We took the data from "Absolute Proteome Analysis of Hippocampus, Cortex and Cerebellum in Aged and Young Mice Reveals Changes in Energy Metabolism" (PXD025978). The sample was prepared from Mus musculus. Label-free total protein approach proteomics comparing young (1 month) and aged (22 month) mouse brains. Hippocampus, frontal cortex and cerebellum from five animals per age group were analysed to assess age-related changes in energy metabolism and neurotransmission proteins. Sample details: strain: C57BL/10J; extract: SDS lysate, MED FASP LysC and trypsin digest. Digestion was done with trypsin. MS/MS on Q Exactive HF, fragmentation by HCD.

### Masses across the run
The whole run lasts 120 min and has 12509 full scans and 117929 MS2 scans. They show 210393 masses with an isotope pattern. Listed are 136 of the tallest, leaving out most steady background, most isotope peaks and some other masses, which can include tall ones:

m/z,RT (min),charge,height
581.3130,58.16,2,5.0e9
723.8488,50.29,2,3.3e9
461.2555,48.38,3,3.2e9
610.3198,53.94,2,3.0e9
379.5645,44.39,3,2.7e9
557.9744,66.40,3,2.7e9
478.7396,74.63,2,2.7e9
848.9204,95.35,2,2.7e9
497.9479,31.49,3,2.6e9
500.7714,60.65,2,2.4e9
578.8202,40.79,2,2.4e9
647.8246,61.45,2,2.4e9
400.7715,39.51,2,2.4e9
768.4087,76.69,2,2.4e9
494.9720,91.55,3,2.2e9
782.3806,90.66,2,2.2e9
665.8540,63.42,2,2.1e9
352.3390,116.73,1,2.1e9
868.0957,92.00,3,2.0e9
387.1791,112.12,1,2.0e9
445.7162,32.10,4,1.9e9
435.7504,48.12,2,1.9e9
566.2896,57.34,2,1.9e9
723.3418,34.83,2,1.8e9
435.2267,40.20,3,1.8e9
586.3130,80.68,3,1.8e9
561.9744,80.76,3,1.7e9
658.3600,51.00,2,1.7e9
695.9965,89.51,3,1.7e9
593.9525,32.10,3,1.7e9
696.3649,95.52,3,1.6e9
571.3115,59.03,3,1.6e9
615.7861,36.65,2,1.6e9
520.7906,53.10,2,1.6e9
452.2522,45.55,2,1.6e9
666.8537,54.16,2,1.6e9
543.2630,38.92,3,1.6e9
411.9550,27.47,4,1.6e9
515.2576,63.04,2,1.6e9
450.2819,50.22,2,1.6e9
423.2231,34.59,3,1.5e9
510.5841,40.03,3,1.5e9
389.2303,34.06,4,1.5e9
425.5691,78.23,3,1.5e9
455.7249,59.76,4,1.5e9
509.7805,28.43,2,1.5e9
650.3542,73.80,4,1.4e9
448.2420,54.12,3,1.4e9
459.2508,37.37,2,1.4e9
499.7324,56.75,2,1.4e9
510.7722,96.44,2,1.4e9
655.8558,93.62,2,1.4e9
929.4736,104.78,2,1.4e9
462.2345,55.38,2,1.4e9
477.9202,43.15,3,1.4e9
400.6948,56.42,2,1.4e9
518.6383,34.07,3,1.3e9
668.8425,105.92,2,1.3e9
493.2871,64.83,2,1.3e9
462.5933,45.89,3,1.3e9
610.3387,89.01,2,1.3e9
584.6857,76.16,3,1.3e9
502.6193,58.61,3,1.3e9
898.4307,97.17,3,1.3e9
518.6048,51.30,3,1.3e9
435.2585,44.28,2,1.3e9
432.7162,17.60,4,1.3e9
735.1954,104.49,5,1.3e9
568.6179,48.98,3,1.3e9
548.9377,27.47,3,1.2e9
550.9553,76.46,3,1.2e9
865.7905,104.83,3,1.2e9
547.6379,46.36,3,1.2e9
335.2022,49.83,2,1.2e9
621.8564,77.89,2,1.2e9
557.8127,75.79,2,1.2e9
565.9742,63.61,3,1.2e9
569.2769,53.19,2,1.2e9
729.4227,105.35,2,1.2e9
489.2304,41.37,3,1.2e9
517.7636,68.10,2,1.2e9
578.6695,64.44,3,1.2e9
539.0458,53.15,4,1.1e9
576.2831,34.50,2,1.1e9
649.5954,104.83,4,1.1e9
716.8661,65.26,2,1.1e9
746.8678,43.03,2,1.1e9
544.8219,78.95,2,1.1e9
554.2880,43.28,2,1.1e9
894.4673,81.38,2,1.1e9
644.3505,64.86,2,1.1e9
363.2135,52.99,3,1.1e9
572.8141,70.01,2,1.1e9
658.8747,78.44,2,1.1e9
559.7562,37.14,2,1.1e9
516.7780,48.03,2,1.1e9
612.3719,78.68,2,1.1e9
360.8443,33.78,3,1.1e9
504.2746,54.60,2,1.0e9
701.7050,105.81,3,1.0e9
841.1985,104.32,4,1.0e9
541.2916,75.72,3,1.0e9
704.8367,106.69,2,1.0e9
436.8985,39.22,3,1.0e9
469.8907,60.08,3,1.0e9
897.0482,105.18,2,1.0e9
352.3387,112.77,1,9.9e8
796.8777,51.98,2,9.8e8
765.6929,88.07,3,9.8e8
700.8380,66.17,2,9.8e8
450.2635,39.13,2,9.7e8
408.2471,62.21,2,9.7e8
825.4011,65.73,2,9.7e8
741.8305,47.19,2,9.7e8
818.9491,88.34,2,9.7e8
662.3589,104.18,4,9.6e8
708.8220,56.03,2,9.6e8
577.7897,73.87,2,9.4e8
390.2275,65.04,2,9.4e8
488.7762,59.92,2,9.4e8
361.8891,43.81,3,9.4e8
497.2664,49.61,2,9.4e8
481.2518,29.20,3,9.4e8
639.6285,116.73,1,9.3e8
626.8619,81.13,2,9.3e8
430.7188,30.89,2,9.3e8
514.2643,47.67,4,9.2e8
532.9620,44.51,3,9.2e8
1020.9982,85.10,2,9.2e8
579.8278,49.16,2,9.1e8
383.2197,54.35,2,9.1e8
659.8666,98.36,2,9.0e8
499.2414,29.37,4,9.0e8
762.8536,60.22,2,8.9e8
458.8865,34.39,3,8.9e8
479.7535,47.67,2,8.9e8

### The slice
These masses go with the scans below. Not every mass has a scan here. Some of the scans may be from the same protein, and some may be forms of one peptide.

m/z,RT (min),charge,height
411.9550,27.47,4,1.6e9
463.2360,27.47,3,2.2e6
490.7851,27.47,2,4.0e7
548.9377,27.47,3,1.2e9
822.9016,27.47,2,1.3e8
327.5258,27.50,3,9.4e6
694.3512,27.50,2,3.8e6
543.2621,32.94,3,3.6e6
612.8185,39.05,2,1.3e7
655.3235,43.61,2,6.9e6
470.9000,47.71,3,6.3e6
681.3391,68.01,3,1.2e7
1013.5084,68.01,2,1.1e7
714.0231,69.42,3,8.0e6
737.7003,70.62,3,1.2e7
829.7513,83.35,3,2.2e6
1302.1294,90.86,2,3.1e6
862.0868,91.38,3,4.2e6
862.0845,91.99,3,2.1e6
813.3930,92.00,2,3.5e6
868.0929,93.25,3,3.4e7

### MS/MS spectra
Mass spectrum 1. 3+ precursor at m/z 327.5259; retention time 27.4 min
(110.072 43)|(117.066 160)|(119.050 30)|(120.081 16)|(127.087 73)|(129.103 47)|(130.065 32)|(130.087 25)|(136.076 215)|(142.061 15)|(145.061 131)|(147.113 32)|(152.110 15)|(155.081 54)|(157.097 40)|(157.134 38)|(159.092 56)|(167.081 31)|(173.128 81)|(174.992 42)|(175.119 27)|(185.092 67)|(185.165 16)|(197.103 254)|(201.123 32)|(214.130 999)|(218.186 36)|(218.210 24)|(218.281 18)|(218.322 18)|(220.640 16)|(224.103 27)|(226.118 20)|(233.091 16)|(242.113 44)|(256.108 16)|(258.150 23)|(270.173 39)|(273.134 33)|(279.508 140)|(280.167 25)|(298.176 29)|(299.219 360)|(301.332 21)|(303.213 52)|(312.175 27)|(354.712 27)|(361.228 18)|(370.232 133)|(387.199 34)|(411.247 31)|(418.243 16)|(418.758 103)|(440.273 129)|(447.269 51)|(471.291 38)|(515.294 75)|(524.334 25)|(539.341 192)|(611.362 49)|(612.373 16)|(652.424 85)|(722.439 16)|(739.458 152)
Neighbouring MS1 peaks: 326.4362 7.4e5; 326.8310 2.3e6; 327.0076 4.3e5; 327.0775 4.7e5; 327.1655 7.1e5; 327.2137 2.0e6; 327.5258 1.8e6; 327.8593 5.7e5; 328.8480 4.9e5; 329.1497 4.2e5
Explained peaks: imm(H) 110.072; a2 117.066; y1-18 129.103; y1-17 130.087; b2 145.061; y1 147.113; y2^2 152.110; y3^2 220.640; b3-18 224.103; b3 242.113; y4^2 270.173; y7^3 279.508; internal-PSI-18 280.167; internal-PSI 298.176; y2 303.213; y6-18^2 361.228; y6^2 370.232; y7^2 418.758; y3 440.273; y8^2 447.269; y4 539.341; y5 652.424; y6 739.458
Call: SGPSIVHRK
Est. probability: 99%
Protein: Actin, cytoplasmic 1 (Actb, P60710) (or a close relative)

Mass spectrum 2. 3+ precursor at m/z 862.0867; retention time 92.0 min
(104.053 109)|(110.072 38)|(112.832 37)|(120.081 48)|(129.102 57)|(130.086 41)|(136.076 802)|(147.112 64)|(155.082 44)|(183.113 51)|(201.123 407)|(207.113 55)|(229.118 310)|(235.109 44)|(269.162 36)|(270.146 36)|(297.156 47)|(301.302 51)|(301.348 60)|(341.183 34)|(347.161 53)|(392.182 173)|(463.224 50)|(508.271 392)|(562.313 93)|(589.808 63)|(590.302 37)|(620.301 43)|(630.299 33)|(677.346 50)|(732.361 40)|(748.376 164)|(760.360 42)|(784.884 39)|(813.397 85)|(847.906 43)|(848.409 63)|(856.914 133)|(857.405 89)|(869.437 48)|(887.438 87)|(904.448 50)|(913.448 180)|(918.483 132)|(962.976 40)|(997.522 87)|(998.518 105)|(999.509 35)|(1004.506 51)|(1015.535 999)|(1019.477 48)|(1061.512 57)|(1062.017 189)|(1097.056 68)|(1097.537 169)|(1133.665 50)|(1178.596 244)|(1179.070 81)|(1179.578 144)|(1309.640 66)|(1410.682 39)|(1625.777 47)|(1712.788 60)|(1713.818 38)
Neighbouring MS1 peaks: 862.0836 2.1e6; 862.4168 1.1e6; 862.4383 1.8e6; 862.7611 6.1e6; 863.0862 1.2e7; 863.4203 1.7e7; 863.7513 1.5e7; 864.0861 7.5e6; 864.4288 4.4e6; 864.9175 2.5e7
Explained peaks: imm(M) 104.053; y1-18 129.102; y1-17 130.086; imm(Y) 136.076; y1 147.112; internal-PG 155.082; internal-T(-h2o)V 183.113; a2 201.123; internal-YA-28 207.113; b2 229.118; internal-YA 235.109; internal-NT(-h2o)V 297.156; b3 392.182; b4 463.224; y9^2 508.271; y4 562.313; y10^2 589.808; y5 677.346; y6 748.376; y14^2 784.884; y15^2 813.397; y16-18^2 847.906; y16-17^2 848.409; y16^2 856.914; y17-18^2 904.448; y17^2 913.448; y8 918.483; y18^2 962.976; y9-18 997.522; y9-17 998.518; y19^2 1004.506; y9 1015.535; y20^2 1061.512; y21^2 1097.056; y10 1178.596; y11 1309.640; y12 1410.682; y15 1625.777; y16 1712.788
Call: DLYANT(-h2o)VLSGGTTMYPGIADRMQK
Est. probability: 45%
Runners-up: DLYANT(-h2o)VLSGGTTMYPGLADRMQK (45%)
Protein: Actin, cytoplasmic 1 (Actb, P60710) (or a close relative)

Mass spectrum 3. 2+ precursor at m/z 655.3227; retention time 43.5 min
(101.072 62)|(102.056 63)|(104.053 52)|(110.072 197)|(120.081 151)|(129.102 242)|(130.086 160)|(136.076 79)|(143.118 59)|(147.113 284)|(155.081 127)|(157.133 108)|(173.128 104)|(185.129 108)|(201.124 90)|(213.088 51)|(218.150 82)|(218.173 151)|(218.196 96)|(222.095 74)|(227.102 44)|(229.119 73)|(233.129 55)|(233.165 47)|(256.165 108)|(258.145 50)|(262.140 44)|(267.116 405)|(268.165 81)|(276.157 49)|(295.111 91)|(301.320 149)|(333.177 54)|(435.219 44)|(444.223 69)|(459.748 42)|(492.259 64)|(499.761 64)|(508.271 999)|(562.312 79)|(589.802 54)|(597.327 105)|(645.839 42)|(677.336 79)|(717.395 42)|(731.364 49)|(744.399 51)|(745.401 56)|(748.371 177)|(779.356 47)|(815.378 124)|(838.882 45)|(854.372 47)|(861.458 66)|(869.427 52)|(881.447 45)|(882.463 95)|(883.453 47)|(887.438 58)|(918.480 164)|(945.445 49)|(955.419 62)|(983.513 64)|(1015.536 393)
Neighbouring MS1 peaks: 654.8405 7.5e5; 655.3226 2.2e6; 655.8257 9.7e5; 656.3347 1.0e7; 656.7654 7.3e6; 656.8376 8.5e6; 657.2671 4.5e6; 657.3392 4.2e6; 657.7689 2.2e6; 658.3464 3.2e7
Explained peaks: imm(Q) 101.072; imm(M) 104.053; y1-18 129.102; y1-17 130.086; imm(Y) 136.076; y1 147.113; internal-PG 155.081; internal-IA-28 157.133; internal-IA 185.129; y2-17 258.145; a2 267.116; internal-PGI 268.165; b2 295.111; y8^2 459.748; y9-17^2 499.761; y9^2 508.271; y4 562.312; y10^2 589.802; y5 677.336; y6 748.371; y7 861.458; y8 918.480; y9 1015.536
Call: MYPGIADRMQK
Est. probability: 50%
Runners-up: MYPGLADRMQK (50%)
Protein: Actin, cytoplasmic 1 (Actb, P60710) (or a close relative)

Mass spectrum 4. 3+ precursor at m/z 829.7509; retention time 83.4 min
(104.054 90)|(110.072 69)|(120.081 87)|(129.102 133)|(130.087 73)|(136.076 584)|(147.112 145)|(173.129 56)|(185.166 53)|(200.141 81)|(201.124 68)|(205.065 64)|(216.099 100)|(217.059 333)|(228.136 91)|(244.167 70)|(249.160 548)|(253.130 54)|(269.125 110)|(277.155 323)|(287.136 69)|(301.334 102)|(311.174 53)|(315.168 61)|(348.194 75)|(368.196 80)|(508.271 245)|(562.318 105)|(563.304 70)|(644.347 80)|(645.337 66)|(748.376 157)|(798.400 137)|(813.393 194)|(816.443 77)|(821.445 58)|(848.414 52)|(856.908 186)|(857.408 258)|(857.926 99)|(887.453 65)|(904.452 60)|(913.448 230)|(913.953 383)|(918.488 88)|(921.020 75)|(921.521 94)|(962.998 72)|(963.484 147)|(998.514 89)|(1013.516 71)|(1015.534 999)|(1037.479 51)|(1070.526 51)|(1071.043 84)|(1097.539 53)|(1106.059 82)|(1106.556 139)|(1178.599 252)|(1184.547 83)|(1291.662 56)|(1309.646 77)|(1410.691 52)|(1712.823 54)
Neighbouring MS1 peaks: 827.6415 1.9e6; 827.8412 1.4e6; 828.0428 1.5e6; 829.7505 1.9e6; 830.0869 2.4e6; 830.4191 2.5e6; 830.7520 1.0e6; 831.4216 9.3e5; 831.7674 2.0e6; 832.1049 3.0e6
Explained peaks: imm(M) 104.054; y1-18 129.102; y1-17 130.087; imm(Y) 136.076; y1 147.112; internal-TV-28 173.129; internal-TV 201.124; internal-NT 216.099; a2 249.160; internal-ANT-18 269.125; b2 277.155; internal-ANT 287.136; internal-NTV 315.168; b3 348.194; y9^2 508.271; y4 562.318; b6-18 644.347; b6-17 645.337; y6 748.376; y15^2 813.393; y16^2 856.908; y16^2 iso1 857.408; y17-18^2 904.452; y17^2 913.448; y17^2 iso1 913.953; y8 918.488; y18^2 962.998; y9-17 998.514; y19^2 1013.516; y9 1015.534; y20^2 1070.526; y21-17^2 1097.539; y21^2 1106.059; y21^2 iso1 1106.556; b12 1178.599; b13 1309.646; y12 1410.691; y16 1712.823
Call: LYANTVLSGGTTMYPGIADRMQK
Est. probability: 50%
Runners-up: LYANTVLSGGTTMYPGLADRMQK (50%)
Protein: Actin, cytoplasmic 1 (Actb, P60710) (or a close relative)

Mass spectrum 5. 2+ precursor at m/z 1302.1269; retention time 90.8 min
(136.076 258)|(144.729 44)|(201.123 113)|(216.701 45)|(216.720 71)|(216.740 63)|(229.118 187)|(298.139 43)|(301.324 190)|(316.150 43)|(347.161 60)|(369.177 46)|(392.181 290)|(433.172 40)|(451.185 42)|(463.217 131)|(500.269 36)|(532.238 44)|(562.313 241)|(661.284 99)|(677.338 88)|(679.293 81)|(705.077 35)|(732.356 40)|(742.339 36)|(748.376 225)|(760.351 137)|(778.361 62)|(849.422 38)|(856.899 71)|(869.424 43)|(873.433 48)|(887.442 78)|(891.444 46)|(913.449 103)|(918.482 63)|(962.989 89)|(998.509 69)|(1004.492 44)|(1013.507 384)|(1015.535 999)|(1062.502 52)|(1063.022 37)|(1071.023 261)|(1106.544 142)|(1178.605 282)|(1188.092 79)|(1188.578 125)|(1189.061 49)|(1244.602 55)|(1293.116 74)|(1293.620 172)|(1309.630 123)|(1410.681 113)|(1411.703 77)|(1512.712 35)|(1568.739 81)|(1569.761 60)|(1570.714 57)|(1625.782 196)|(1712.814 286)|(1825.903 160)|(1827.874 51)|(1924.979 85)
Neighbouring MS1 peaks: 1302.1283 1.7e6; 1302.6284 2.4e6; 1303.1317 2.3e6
Explained peaks: imm(Y) 136.076; a2 201.123; b2 229.118; internal-N(deam)TV-18 298.139; internal-N(deam)TV 316.150; b3 392.181; internal-YAN(deam)T 451.185; b4 463.217; y4 562.313; b6-18 661.284; y5 677.338; b6 679.293; y6 748.376; b7-18 760.351; b7 778.361; y16^2 856.899; b8-18 873.433; b8 891.444; y17^2 913.449; y8 918.482; y18^2 962.989; y9-17 998.509; y19-18^2 1004.492; y19^2 1013.507; y9 1015.535; y20-17^2 1062.502; y20^2 1071.023; y21^2 1106.544; y10 1178.605; y22^2 1188.092; y23^2 1244.602; prec-18^2 1293.116; prec-17^2 1293.620; y11 1309.630; y12 1410.681; y14 1568.739; b15-18 1570.714; y15 1625.782; y16 1712.814; y17 1825.903; y18 1924.979
Call: DLYAN(deam)TVLSGGTTMYPGIADRMQK
Est. probability: 50%
Runners-up: DLYAN(deam)TVLSGGTTMYPGLADRMQK (50%)
Protein: Actin, cytoplasmic 1 (Actb, P60710) (or a close relative)

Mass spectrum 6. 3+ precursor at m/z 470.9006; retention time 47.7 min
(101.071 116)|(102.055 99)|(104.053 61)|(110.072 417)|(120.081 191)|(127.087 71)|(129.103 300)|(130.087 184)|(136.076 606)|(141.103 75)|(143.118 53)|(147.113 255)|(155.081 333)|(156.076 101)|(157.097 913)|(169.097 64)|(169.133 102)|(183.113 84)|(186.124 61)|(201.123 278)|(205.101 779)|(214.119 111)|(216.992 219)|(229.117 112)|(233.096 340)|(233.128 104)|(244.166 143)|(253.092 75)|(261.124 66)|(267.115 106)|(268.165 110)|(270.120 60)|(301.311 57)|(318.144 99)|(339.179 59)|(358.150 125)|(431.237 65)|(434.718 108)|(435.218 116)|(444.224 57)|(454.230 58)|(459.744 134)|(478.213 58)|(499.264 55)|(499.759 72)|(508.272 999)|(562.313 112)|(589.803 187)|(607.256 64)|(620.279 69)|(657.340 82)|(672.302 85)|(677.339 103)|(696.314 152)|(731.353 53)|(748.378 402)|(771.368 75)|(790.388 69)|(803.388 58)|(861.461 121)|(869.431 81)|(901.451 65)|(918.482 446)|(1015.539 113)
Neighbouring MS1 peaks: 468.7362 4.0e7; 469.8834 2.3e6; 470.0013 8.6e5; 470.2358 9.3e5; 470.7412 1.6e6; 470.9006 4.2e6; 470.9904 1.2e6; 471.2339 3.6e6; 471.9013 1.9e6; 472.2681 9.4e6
Explained peaks: imm(Q) 101.071; imm(M) 104.053; internal-PG-28 127.087; y1-18 129.103; y1-17 130.087; imm(Y) 136.076; y1 147.113; internal-PG 155.081; a2 205.101; b2 233.096; internal-YP-28 233.128; internal-YP 261.124; internal-PGI 268.165; internal-YPG 318.144; y7^2 431.237; internal-PGIAD 454.230; y8^2 459.744; y9-18^2 499.264; y9-17^2 499.759; y9^2 508.272; y4 562.313; y10^2 589.803; y5 677.339; y6-17 731.353; y6 748.378; y7 861.461; y8-17 901.451; y8 918.482; y9 1015.539
Call: TMYPGIADRMQK
Est. probability: 50%
Runners-up: TMYPGLADRMQK (50%)
Protein: Actin, cytoplasmic 1 (Actb, P60710) (or a close relative)

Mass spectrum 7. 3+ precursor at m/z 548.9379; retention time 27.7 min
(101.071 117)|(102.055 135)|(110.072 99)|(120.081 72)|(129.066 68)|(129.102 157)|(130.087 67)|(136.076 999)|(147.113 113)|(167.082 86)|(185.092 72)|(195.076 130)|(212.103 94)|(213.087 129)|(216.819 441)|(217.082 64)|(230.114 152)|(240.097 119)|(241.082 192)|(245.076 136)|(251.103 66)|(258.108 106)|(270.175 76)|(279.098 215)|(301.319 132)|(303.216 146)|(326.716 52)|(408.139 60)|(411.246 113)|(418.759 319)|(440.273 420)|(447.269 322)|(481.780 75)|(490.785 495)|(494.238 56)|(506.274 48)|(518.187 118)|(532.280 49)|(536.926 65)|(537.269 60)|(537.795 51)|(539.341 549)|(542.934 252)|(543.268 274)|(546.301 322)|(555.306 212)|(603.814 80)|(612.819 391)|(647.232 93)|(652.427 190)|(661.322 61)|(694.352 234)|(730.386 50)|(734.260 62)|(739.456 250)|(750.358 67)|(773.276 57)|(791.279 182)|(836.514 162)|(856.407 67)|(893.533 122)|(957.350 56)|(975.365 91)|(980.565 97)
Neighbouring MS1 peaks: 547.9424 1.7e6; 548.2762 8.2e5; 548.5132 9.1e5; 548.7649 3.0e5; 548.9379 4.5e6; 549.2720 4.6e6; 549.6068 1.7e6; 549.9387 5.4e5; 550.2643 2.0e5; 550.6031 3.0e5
Relative to scan 1, this peptide measures about 664.24 Da heavier. The two peak together, so the shorter may have broken off the longer in the ion source. Recurring here: scan 1's y2, y3, y4, y4^2, y5, y6, y7^2 and y8^2.
Explained peaks: a1 101.071; imm(E) 102.055; imm(H) 110.072; y1-18 129.102; y1-17 130.087; imm(Y) 136.076; y1 147.113; internal-PS-18 167.082; internal-PS 185.092; internal-ES 217.082; a2 230.114; b2-18 240.097; b2-17 241.082; internal-DE 245.076; internal-YD-28 251.103; b2 258.108; y4^2 270.175; internal-YD 279.098; y2 303.216; y5^2 326.716; internal-EYD 408.139; y7^2 418.759; y3 440.273; y8^2 447.269; y9-18^2 481.780; y9^2 490.785; b4-18 518.187; y4 539.341; prec-18^3 542.934; prec-17^3 543.268; y10-18^2 546.301; y10^2 555.306; y11-18^2 603.814; y11^2 612.819; b5-18 647.232; y5 652.427; y12^2 694.352; b6-18 734.260; y6 739.456; y13-17^2 750.358; b7-18 791.279; y7 836.514; y8 893.533; b9-18 975.365; y9 980.565
Call: QEYDESGPSIVHRK
Est. probability: 99%
Protein: Actin, cytoplasmic 1 (Actb, P60710) (or a close relative)

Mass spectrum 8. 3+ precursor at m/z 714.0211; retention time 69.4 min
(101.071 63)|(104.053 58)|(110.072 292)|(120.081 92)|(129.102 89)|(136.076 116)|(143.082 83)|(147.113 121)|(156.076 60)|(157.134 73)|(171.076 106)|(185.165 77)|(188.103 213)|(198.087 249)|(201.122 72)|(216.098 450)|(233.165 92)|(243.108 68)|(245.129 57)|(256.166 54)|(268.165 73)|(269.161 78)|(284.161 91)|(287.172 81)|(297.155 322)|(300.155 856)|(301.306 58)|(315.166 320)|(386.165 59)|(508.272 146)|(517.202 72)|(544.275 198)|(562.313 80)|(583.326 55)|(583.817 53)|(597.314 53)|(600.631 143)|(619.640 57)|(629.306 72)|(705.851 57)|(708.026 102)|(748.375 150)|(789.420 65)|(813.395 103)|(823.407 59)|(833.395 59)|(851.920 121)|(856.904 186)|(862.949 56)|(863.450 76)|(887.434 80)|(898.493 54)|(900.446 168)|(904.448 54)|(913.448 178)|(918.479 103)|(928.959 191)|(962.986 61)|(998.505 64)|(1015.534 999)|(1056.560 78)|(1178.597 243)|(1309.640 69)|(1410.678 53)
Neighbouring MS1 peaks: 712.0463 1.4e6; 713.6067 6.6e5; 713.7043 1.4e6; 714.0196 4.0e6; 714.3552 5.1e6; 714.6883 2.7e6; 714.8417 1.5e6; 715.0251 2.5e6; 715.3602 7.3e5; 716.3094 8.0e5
Explained peaks: imm(Q) 101.071; imm(M) 104.053; y1-18 129.102; imm(Y) 136.076; y1 147.113; a2 188.103; b2-18 198.087; internal-TV 201.122; b2 216.098; internal-PGI 268.165; a3 287.172; b3-18 297.155; internal-IAD 300.155; b3 315.166; y9^2 508.272; y4 562.313; y12^2 705.851; prec-18^3 708.026; y6 748.375; y15^2 813.395; y16^2 856.904; y17-18^2 904.448; y17^2 913.448; y8 918.479; y18^2 962.986; y9-17 998.505; y9 1015.534; y10 1178.597; y11 1309.640; y12 1410.678
Call: NTVLSGGTTMYPGIADRMQK
Est. probability: 50%
Runners-up: NTVLSGGTTMYPGLADRMQK (50%)
Protein: Actin, cytoplasmic 1 (Actb, P60710) (or a close relative)

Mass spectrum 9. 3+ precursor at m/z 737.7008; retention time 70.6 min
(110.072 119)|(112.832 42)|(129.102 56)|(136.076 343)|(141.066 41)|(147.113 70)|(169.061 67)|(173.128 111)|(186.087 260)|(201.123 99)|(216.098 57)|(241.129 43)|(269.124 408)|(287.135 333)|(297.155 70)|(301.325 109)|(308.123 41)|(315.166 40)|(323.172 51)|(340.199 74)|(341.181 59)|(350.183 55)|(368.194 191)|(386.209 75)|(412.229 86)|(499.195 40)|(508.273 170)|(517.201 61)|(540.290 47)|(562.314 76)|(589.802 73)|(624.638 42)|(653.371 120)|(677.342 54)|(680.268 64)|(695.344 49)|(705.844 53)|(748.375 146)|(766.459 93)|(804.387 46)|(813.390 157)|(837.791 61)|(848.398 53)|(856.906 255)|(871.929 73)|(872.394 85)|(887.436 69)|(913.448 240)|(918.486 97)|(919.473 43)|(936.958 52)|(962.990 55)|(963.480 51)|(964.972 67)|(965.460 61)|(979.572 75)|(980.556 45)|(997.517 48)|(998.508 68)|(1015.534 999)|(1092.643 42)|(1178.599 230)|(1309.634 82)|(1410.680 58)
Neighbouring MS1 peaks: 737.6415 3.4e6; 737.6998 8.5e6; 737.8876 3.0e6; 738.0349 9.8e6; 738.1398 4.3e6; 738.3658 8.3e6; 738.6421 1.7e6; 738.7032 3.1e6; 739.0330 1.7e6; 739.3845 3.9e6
Explained peaks: y1-18 129.102; imm(Y) 136.076; y1 147.113; b2-17 169.061; internal-TV-28 173.128; b2 186.087; internal-TV 201.123; internal-NT 216.098; b3-18 269.124; b3 287.135; internal-NTV-18 297.155; internal-NTV 315.166; b4-18 368.194; y9^2 508.273; y4 562.314; y10^2 589.802; y5 677.342; y12^2 705.844; y6 748.375; y15-18^2 804.387; y15^2 813.390; y16-17^2 848.398; y16^2 856.906; y17^2 913.448; y8 918.486; y18^2 962.990; y9-18 997.517; y9-17 998.508; y9 1015.534; y10 1178.599; y11 1309.634; y12 1410.680
Call: ANTVLSGGTTMYPGIADRMQK
Est. probability: 50%
Runners-up: ANTVLSGGTTMYPGLADRMQK (50%)
Protein: Actin, cytoplasmic 1 (Actb, P60710) (or a close relative)

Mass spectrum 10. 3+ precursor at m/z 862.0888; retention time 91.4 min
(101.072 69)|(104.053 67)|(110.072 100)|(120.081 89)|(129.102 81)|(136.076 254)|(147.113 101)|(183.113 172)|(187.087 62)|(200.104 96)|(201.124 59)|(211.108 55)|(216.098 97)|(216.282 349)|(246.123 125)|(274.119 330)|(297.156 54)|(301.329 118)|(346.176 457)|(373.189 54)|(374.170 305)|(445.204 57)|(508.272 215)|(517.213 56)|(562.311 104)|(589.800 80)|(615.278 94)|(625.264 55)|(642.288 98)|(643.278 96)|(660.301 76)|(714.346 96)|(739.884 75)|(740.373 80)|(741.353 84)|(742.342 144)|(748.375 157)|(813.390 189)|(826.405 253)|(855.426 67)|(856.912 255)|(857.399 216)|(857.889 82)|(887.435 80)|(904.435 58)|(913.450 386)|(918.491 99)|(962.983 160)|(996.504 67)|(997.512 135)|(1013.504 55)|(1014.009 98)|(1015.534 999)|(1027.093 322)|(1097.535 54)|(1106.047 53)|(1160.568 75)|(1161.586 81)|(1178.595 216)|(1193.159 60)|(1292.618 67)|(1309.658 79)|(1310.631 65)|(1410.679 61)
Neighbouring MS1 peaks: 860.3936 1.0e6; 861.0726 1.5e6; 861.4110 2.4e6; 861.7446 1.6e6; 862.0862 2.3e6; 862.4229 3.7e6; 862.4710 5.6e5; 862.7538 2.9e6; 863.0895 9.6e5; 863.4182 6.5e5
Explained peaks: imm(Q) 101.072; imm(M) 104.053; y1-18 129.102; imm(Y) 136.076; y1 147.113; a2 183.113; internal-TV 201.124; b2 211.108; internal-NT 216.098; a3 346.176; b3 374.170; b4 445.204; y9^2 508.272; y4 562.311; y10^2 589.800; b6-18 642.288; b6-17 643.278; b6 660.301; b7-18 741.353; b7-17 742.342; y6 748.375; y15^2 813.390; b8-17 855.426; y16^2 856.912; y17-18^2 904.435; y17^2 913.450; y8 918.491; y18^2 962.983; y9-18 997.512; y19^2 1013.504; y19^2 iso1 1014.009; y9 1015.534; y21-17^2 1097.535; y21^2 1106.047; y10 1178.595; y11-17 1292.618; y12 1410.679
Call: D(-h2o)LYANTVLSGGTTMYPGIADRMQK
Est. probability: 45%
Runners-up: D(-h2o)LYANTVLSGGTTMYPGLADRMQK (45%)
Protein: Actin, cytoplasmic 1 (Actb, P60710) (or a close relative)

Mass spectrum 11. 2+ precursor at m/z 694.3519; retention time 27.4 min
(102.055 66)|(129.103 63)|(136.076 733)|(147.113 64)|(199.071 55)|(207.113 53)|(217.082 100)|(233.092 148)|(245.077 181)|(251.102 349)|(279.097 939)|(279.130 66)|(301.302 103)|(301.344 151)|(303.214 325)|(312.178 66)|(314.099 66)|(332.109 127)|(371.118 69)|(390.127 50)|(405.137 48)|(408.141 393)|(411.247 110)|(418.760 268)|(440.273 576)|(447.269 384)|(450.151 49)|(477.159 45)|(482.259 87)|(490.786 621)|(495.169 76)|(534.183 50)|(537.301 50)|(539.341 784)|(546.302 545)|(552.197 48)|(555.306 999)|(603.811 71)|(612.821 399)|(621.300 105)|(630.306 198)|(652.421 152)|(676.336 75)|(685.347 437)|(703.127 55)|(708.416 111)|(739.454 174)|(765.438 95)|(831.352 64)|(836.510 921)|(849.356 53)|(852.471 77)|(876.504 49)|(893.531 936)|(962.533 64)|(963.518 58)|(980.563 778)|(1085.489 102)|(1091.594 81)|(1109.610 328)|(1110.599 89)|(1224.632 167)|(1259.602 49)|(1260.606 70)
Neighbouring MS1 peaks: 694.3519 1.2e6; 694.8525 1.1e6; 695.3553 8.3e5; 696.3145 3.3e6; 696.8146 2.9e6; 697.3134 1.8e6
Against scan 7, this peptide measures about 257.10 Da lighter. The two peak together, so the shorter may have broken off the longer in the ion source. The peaks in common include scan 7's y7, y7^2, y8, y8^2, y9, y9^2, y10^2 and y11^2.
Explained peaks: imm(E) 102.055; y1-18 129.103; imm(Y) 136.076; y1 147.113; internal-ES-18 199.071; internal-ES 217.082; internal-DE 245.077; a2 251.102; b2 279.097; y2 303.214; internal-DES-18 314.099; internal-DES 332.109; b3-18 390.127; b3 408.141; y7^2 418.760; y3 440.273; y8^2 447.269; b4-18 477.159; y9^2 490.786; b4 495.169; b5-18 534.183; y4 539.341; y10-18^2 546.302; b5 552.197; y10^2 555.306; y11-18^2 603.811; y11^2 612.821; b11^2 621.300; y5 652.421; prec-18^2 685.347; y6 739.454; b8-18 831.352; y7 836.510; b8 849.356; y8-17 876.504; y8 893.531; y9 980.563; b10 1085.489; y10-18 1091.594; y10 1109.610; y11 1224.632
Call: YDESGPSIVHRK
Est. probability: 99%
Protein: Actin, cytoplasmic 1 (Actb, P60710) (or a close relative)

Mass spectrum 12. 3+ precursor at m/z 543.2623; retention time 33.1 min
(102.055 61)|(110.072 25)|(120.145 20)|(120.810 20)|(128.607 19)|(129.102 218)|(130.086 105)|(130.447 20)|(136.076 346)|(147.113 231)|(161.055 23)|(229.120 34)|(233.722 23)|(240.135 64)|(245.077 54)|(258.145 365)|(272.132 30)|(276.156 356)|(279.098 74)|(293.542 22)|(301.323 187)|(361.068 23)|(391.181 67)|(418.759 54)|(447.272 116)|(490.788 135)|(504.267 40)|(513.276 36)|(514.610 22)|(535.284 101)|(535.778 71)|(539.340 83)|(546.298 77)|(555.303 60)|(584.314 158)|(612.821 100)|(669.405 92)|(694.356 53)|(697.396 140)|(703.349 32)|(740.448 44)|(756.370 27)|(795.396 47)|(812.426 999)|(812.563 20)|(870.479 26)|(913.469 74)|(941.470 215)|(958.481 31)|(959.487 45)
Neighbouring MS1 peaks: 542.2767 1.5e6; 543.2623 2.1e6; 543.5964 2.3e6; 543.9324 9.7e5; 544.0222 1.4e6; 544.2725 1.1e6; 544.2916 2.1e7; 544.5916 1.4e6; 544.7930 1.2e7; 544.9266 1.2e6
Compared with scan 7, the neutral mass is about 17.03 Da lighter. The peaks in common include scan 7's y1, y4, y7^2, y8^2, y9^2, y10^2, y11^2 and y12^2.
Explained peaks: imm(E) 102.055; imm(H) 110.072; y1-18 129.102; y1-17 130.086; imm(Y) 136.076; y1 147.113; y7^2 418.759; y8^2 447.272; y9^2 490.788; y4 539.340; y10-18^2 546.298; y10^2 555.303; y11^2 612.821; y12^2 694.356
Call: (pyro)-QEYDESGPSIVHRK
Est. probability: 99%
Protein: Actin, cytoplasmic 1 (Actb, P60710) (or a close relative)

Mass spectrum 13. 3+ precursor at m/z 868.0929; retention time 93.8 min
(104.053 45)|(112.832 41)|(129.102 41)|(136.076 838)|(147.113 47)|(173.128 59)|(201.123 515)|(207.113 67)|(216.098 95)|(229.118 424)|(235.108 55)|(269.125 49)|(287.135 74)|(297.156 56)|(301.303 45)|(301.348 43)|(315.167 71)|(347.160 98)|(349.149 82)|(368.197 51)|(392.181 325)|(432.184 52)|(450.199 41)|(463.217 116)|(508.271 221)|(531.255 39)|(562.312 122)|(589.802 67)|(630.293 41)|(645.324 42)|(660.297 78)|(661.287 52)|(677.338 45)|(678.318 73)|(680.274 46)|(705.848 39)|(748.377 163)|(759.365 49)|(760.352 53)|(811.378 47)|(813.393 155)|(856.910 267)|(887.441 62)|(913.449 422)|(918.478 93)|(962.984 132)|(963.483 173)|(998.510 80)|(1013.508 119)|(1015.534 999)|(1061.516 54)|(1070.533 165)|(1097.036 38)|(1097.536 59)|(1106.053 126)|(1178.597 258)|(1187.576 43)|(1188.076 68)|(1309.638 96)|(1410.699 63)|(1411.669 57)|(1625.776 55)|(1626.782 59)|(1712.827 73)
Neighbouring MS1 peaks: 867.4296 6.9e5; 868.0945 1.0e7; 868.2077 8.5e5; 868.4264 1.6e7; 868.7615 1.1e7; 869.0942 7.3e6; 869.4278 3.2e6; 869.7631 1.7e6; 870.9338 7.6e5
Explained peaks: imm(M) 104.053; y1-18 129.102; imm(Y) 136.076; y1 147.113; a2 201.123; internal-YA-28 207.113; internal-NT 216.098; b2 229.118; internal-YA 235.108; internal-ANT-18 269.125; internal-ANT 287.135; internal-NTV-18 297.156; internal-NTV 315.167; internal-YAN 349.149; b3 392.181; internal-YANT 450.199; b4 463.217; y9^2 508.271; y4 562.312; y10^2 589.802; b6-18 660.297; b6-17 661.287; y5 677.338; y12^2 705.848; y6 748.377; b7-18 759.365; b7-17 760.352; y15^2 813.393; y16^2 856.910; y17^2 913.449; y8 918.478; y18^2 962.984; y18^2 iso1 963.483; y9-17 998.510; y19^2 1013.508; y9 1015.534; y20-18^2 1061.516; y20^2 1070.533; y21-18^2 1097.036; y21-17^2 1097.536; y21^2 1106.053; y10 1178.597; y22^2 1187.576; y22^2 iso1 1188.076; y11 1309.638; y15 1625.776; y15 iso1 1626.782
Call: DLYANTVLSGGTTMYPGIADRMQK
Est. probability: 50%
Runners-up: DLYANTVLSGGTTMYPGLADRMQK (50%)
Protein: Actin, cytoplasmic 1 (Actb, P60710) (or a close relative)

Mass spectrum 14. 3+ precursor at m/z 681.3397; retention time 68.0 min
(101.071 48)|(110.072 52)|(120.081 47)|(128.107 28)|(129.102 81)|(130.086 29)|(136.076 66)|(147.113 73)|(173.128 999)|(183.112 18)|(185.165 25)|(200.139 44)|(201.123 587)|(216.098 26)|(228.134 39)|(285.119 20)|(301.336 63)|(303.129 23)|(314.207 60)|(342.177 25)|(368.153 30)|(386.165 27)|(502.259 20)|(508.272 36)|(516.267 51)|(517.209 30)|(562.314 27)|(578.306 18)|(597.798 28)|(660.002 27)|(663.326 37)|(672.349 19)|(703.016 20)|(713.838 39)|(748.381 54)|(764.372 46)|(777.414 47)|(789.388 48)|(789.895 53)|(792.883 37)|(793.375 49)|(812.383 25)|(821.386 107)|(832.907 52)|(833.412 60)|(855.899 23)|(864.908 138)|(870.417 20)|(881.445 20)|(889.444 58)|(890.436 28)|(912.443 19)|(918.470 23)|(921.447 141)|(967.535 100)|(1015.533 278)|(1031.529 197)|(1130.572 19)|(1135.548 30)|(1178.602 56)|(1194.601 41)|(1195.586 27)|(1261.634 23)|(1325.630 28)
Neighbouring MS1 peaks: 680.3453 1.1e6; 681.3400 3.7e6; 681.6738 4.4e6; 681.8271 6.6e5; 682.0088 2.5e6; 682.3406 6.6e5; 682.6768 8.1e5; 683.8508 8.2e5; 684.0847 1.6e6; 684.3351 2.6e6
Explained peaks: imm(Q) 101.071; y1-18 129.102; y1-17 130.086; imm(Y) 136.076; y1 147.113; a2 173.128; b2-18 183.112; b2 201.123; internal-GGT 216.098; internal-SGGT 303.129; b3 314.207; y9^2 516.267; y4 562.314; y10^2 597.798; y11^2 663.326; y12^2 713.838; y6 748.381; y13^2 764.372; y14^2 792.883; y15-18^2 812.383; y15^2 821.386; y16-18^2 855.899; y16^2 864.908; y17-18^2 912.443; y8 918.470; y17^2 921.447; y9 1031.529; y10 1194.601; y11 1325.630
Call: TVLSGGTTMYP(ox)GIADRMQK
Est. probability: 90%
Runners-up: TVLSGGTTM(ox)YPGIADRMQK (5%)
Protein: Actin, cytoplasmic 1 (Actb, P60710) (or a close relative)

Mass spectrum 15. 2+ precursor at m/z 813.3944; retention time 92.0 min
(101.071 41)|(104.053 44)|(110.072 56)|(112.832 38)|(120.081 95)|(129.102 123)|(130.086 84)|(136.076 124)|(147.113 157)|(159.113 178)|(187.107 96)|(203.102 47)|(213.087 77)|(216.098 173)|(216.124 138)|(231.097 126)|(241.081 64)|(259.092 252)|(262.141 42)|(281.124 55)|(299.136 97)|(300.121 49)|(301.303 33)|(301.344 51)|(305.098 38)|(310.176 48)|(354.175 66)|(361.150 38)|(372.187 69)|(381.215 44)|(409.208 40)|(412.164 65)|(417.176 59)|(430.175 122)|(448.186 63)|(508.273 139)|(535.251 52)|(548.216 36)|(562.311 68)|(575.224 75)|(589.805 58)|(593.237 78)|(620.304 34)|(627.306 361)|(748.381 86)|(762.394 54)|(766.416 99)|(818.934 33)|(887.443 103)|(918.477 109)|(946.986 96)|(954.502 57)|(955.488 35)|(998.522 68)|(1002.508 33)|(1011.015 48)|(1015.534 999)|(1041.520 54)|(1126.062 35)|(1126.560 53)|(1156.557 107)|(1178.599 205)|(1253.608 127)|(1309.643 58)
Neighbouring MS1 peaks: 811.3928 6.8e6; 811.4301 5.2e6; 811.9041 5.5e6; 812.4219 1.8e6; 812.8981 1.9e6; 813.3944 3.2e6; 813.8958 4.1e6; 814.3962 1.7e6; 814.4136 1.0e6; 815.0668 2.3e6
Explained peaks: imm(Q) 101.071; imm(M) 104.053; y1-18 129.102; y1-17 130.086; imm(Y) 136.076; y1 147.113; internal-TT 203.102; b3 216.098; b4-18 299.136; b5-18 430.175; b5 448.186; y9^2 508.273; y4 562.311; y10^2 589.805; b6-18 593.237; y6 748.381; y8 918.477; y9-17 998.522; y9 1015.534; y10 1178.599; y11 1309.643
Call: GGTTMYPGIADRMQK
Est. probability: 50%
Runners-up: GGTTMYPGLADRMQK (50%)
Protein: Actin, cytoplasmic 1 (Actb, P60710) (or a close relative)

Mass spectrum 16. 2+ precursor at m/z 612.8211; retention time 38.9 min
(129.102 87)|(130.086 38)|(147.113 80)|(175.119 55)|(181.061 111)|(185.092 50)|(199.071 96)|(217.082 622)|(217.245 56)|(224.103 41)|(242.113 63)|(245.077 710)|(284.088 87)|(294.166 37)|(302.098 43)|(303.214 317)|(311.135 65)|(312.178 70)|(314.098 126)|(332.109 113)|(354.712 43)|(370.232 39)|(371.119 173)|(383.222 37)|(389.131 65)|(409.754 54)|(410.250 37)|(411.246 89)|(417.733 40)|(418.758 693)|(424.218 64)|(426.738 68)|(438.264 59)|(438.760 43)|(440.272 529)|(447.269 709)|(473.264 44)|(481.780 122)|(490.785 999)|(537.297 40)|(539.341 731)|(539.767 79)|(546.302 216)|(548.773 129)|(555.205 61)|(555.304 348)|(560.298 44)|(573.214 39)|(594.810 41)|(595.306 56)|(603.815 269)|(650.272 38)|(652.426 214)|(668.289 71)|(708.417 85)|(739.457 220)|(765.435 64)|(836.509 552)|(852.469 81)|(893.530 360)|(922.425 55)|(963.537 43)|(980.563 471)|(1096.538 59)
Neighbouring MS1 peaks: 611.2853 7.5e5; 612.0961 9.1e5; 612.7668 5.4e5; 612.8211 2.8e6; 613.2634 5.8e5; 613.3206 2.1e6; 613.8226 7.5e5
Relative to scan 11, this peptide measures about 163.06 Da lighter. Shared peaks include scan 11's y6, y7, y7^2, y8, y8^2, y9, y9^2 and y10^2. Shifted by that mass, divided by the ion's charge: that scan's b3 to 245.077 (b2 here), b4 to 332.109 (b3 here), b5 to 389.131 (b4 here), b10 to 922.425 (b9 here), b11^2 to 539.767 (b10^2 here).
Explained peaks: y1-18 129.102; y1-17 130.086; y1 147.113; internal-PS 185.092; a2 217.082; internal-SGP-18 224.103; internal-SGP 242.113; b2 245.077; internal-HR 294.166; y2 303.214; b3-18 314.098; b3 332.109; y6^2 370.232; b4-18 371.119; b4 389.131; y7-18^2 409.754; y7^2 418.758; y8-18^2 438.264; y8-17^2 438.760; y3 440.272; y8^2 447.269; y9-18^2 481.780; y9^2 490.785; y4 539.341; b10^2 539.767; y10-18^2 546.302; b6-18 555.205; y10^2 555.304; b6 573.214; prec-18^2 603.815; y5 652.426; b7-18 668.289; y6 739.457; y7 836.509; y8 893.530; b9 922.425; y9-17 963.537; y9 980.563
Call: DESGPSIVHRK
Est. probability: 99%
Protein: Actin, cytoplasmic 1 (Actb, P60710) (or a close relative)

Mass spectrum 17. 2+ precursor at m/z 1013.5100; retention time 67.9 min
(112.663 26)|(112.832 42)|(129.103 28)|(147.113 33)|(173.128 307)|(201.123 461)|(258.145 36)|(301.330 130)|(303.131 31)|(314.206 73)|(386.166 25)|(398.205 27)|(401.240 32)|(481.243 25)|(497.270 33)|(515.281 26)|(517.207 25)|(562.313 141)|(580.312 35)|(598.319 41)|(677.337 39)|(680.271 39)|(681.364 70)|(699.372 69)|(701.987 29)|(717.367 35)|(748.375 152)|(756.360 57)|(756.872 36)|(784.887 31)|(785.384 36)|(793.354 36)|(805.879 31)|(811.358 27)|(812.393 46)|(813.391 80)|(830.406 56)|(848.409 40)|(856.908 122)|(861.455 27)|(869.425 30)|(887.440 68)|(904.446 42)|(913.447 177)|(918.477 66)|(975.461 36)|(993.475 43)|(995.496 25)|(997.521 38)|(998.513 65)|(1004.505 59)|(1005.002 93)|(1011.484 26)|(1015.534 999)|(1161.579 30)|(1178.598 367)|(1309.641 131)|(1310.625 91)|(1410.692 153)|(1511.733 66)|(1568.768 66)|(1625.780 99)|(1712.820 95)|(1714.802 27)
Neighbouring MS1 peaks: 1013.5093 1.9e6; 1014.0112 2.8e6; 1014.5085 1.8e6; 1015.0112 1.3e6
Explained peaks: y1-18 129.103; y1 147.113; a2 173.128; b2 201.123; y2-17 258.145; internal-SGGT 303.131; b3 314.206; b4 401.240; b6-18 497.270; b6 515.281; y4 562.313; b7-18 598.319; y5 677.337; b8-18 699.372; b8 717.367; y6 748.375; y13^2 756.360; y14^2 784.887; y14^2 iso1 785.384; y15^2 813.391; b9-18 830.406; b9 848.409; y16^2 856.908; y7 861.455; y17-18^2 904.446; y17^2 913.447; y8 918.477; b10-18 993.475; y9-18 997.521; y9-17 998.513; prec-18^2 1004.505; prec-17^2 1005.002; b10 1011.484; y9 1015.534; y10-17 1161.579; y10 1178.598; y11 1309.641; y12 1410.692; y13 1511.733; y14 1568.768; y15 1625.780; y16 1712.820
Call: TVLSGGTTMYPGIADRMQK
Est. probability: 50%
Runners-up: TVLSGGTTMYPGLADRMQK (50%)
Protein: Actin, cytoplasmic 1 (Actb, P60710) (or a close relative)

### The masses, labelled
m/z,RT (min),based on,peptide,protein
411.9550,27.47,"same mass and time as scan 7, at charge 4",QEYDESGPSIVHRK,Actb (or a close relative)
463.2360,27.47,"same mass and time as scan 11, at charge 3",YDESGPSIVHRK,Actb (or a close relative)
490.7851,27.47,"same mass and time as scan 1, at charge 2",SGPSIVHRK,Actb (or a close relative)
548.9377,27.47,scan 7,QEYDESGPSIVHRK,Actb (or a close relative)
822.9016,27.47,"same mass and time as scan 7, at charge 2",QEYDESGPSIVHRK,Actb (or a close relative)
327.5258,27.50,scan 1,SGPSIVHRK,Actb (or a close relative)
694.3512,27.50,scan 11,YDESGPSIVHRK,Actb (or a close relative)
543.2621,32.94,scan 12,(pyro)-QEYDESGPSIVHRK,Actb (or a close relative)
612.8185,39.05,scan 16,DESGPSIVHRK,Actb (or a close relative)
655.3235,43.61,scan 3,MYPGIADRMQK (I or L uncertain),Actb (or a close relative)
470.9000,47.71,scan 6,TMYPGIADRMQK (I or L uncertain),Actb (or a close relative)
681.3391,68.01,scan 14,TVLSGGTTMYP(ox)GIADRMQK (site uncertain),Actb (or a close relative)
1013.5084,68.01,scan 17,TVLSGGTTMYPGIADRMQK (I or L uncertain),Actb (or a close relative)
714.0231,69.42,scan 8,NTVLSGGTTMYPGIADRMQK (I or L uncertain),Actb (or a close relative)
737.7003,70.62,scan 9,ANTVLSGGTTMYPGIADRMQK (I or L uncertain),Actb (or a close relative)
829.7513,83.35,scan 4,LYANTVLSGGTTMYPGIADRMQK (I or L uncertain),Actb (or a close relative)
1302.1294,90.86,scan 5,DLYAN(deam)TVLSGGTTMYPGIADRMQK (I or L uncertain),Actb (or a close relative)
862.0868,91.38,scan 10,D(-h2o)LYANTVLSGGTTMYPGIADRMQK (I or L uncertain),Actb (or a close relative)
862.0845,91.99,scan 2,DLYANT(-h2o)VLSGGTTMYPGIADRMQK (I or L uncertain),Actb (or a close relative)
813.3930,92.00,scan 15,GGTTMYPGIADRMQK (I or L uncertain),Actb (or a close relative)
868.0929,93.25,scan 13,DLYANTVLSGGTTMYPGIADRMQK (I or L uncertain),Actb (or a close relative)

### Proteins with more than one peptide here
- Scans 1, 2, 3, 4, 5, 6, 7, 8, 9, 10, 11, 12, 13, 14, 15, 16 and 17: 12 peptides of Actin, cytoplasmic 1 (Actb, P60710). These scans cover residues 292-315 and 360-373 of its 375 residues. Each could also come from a close relative.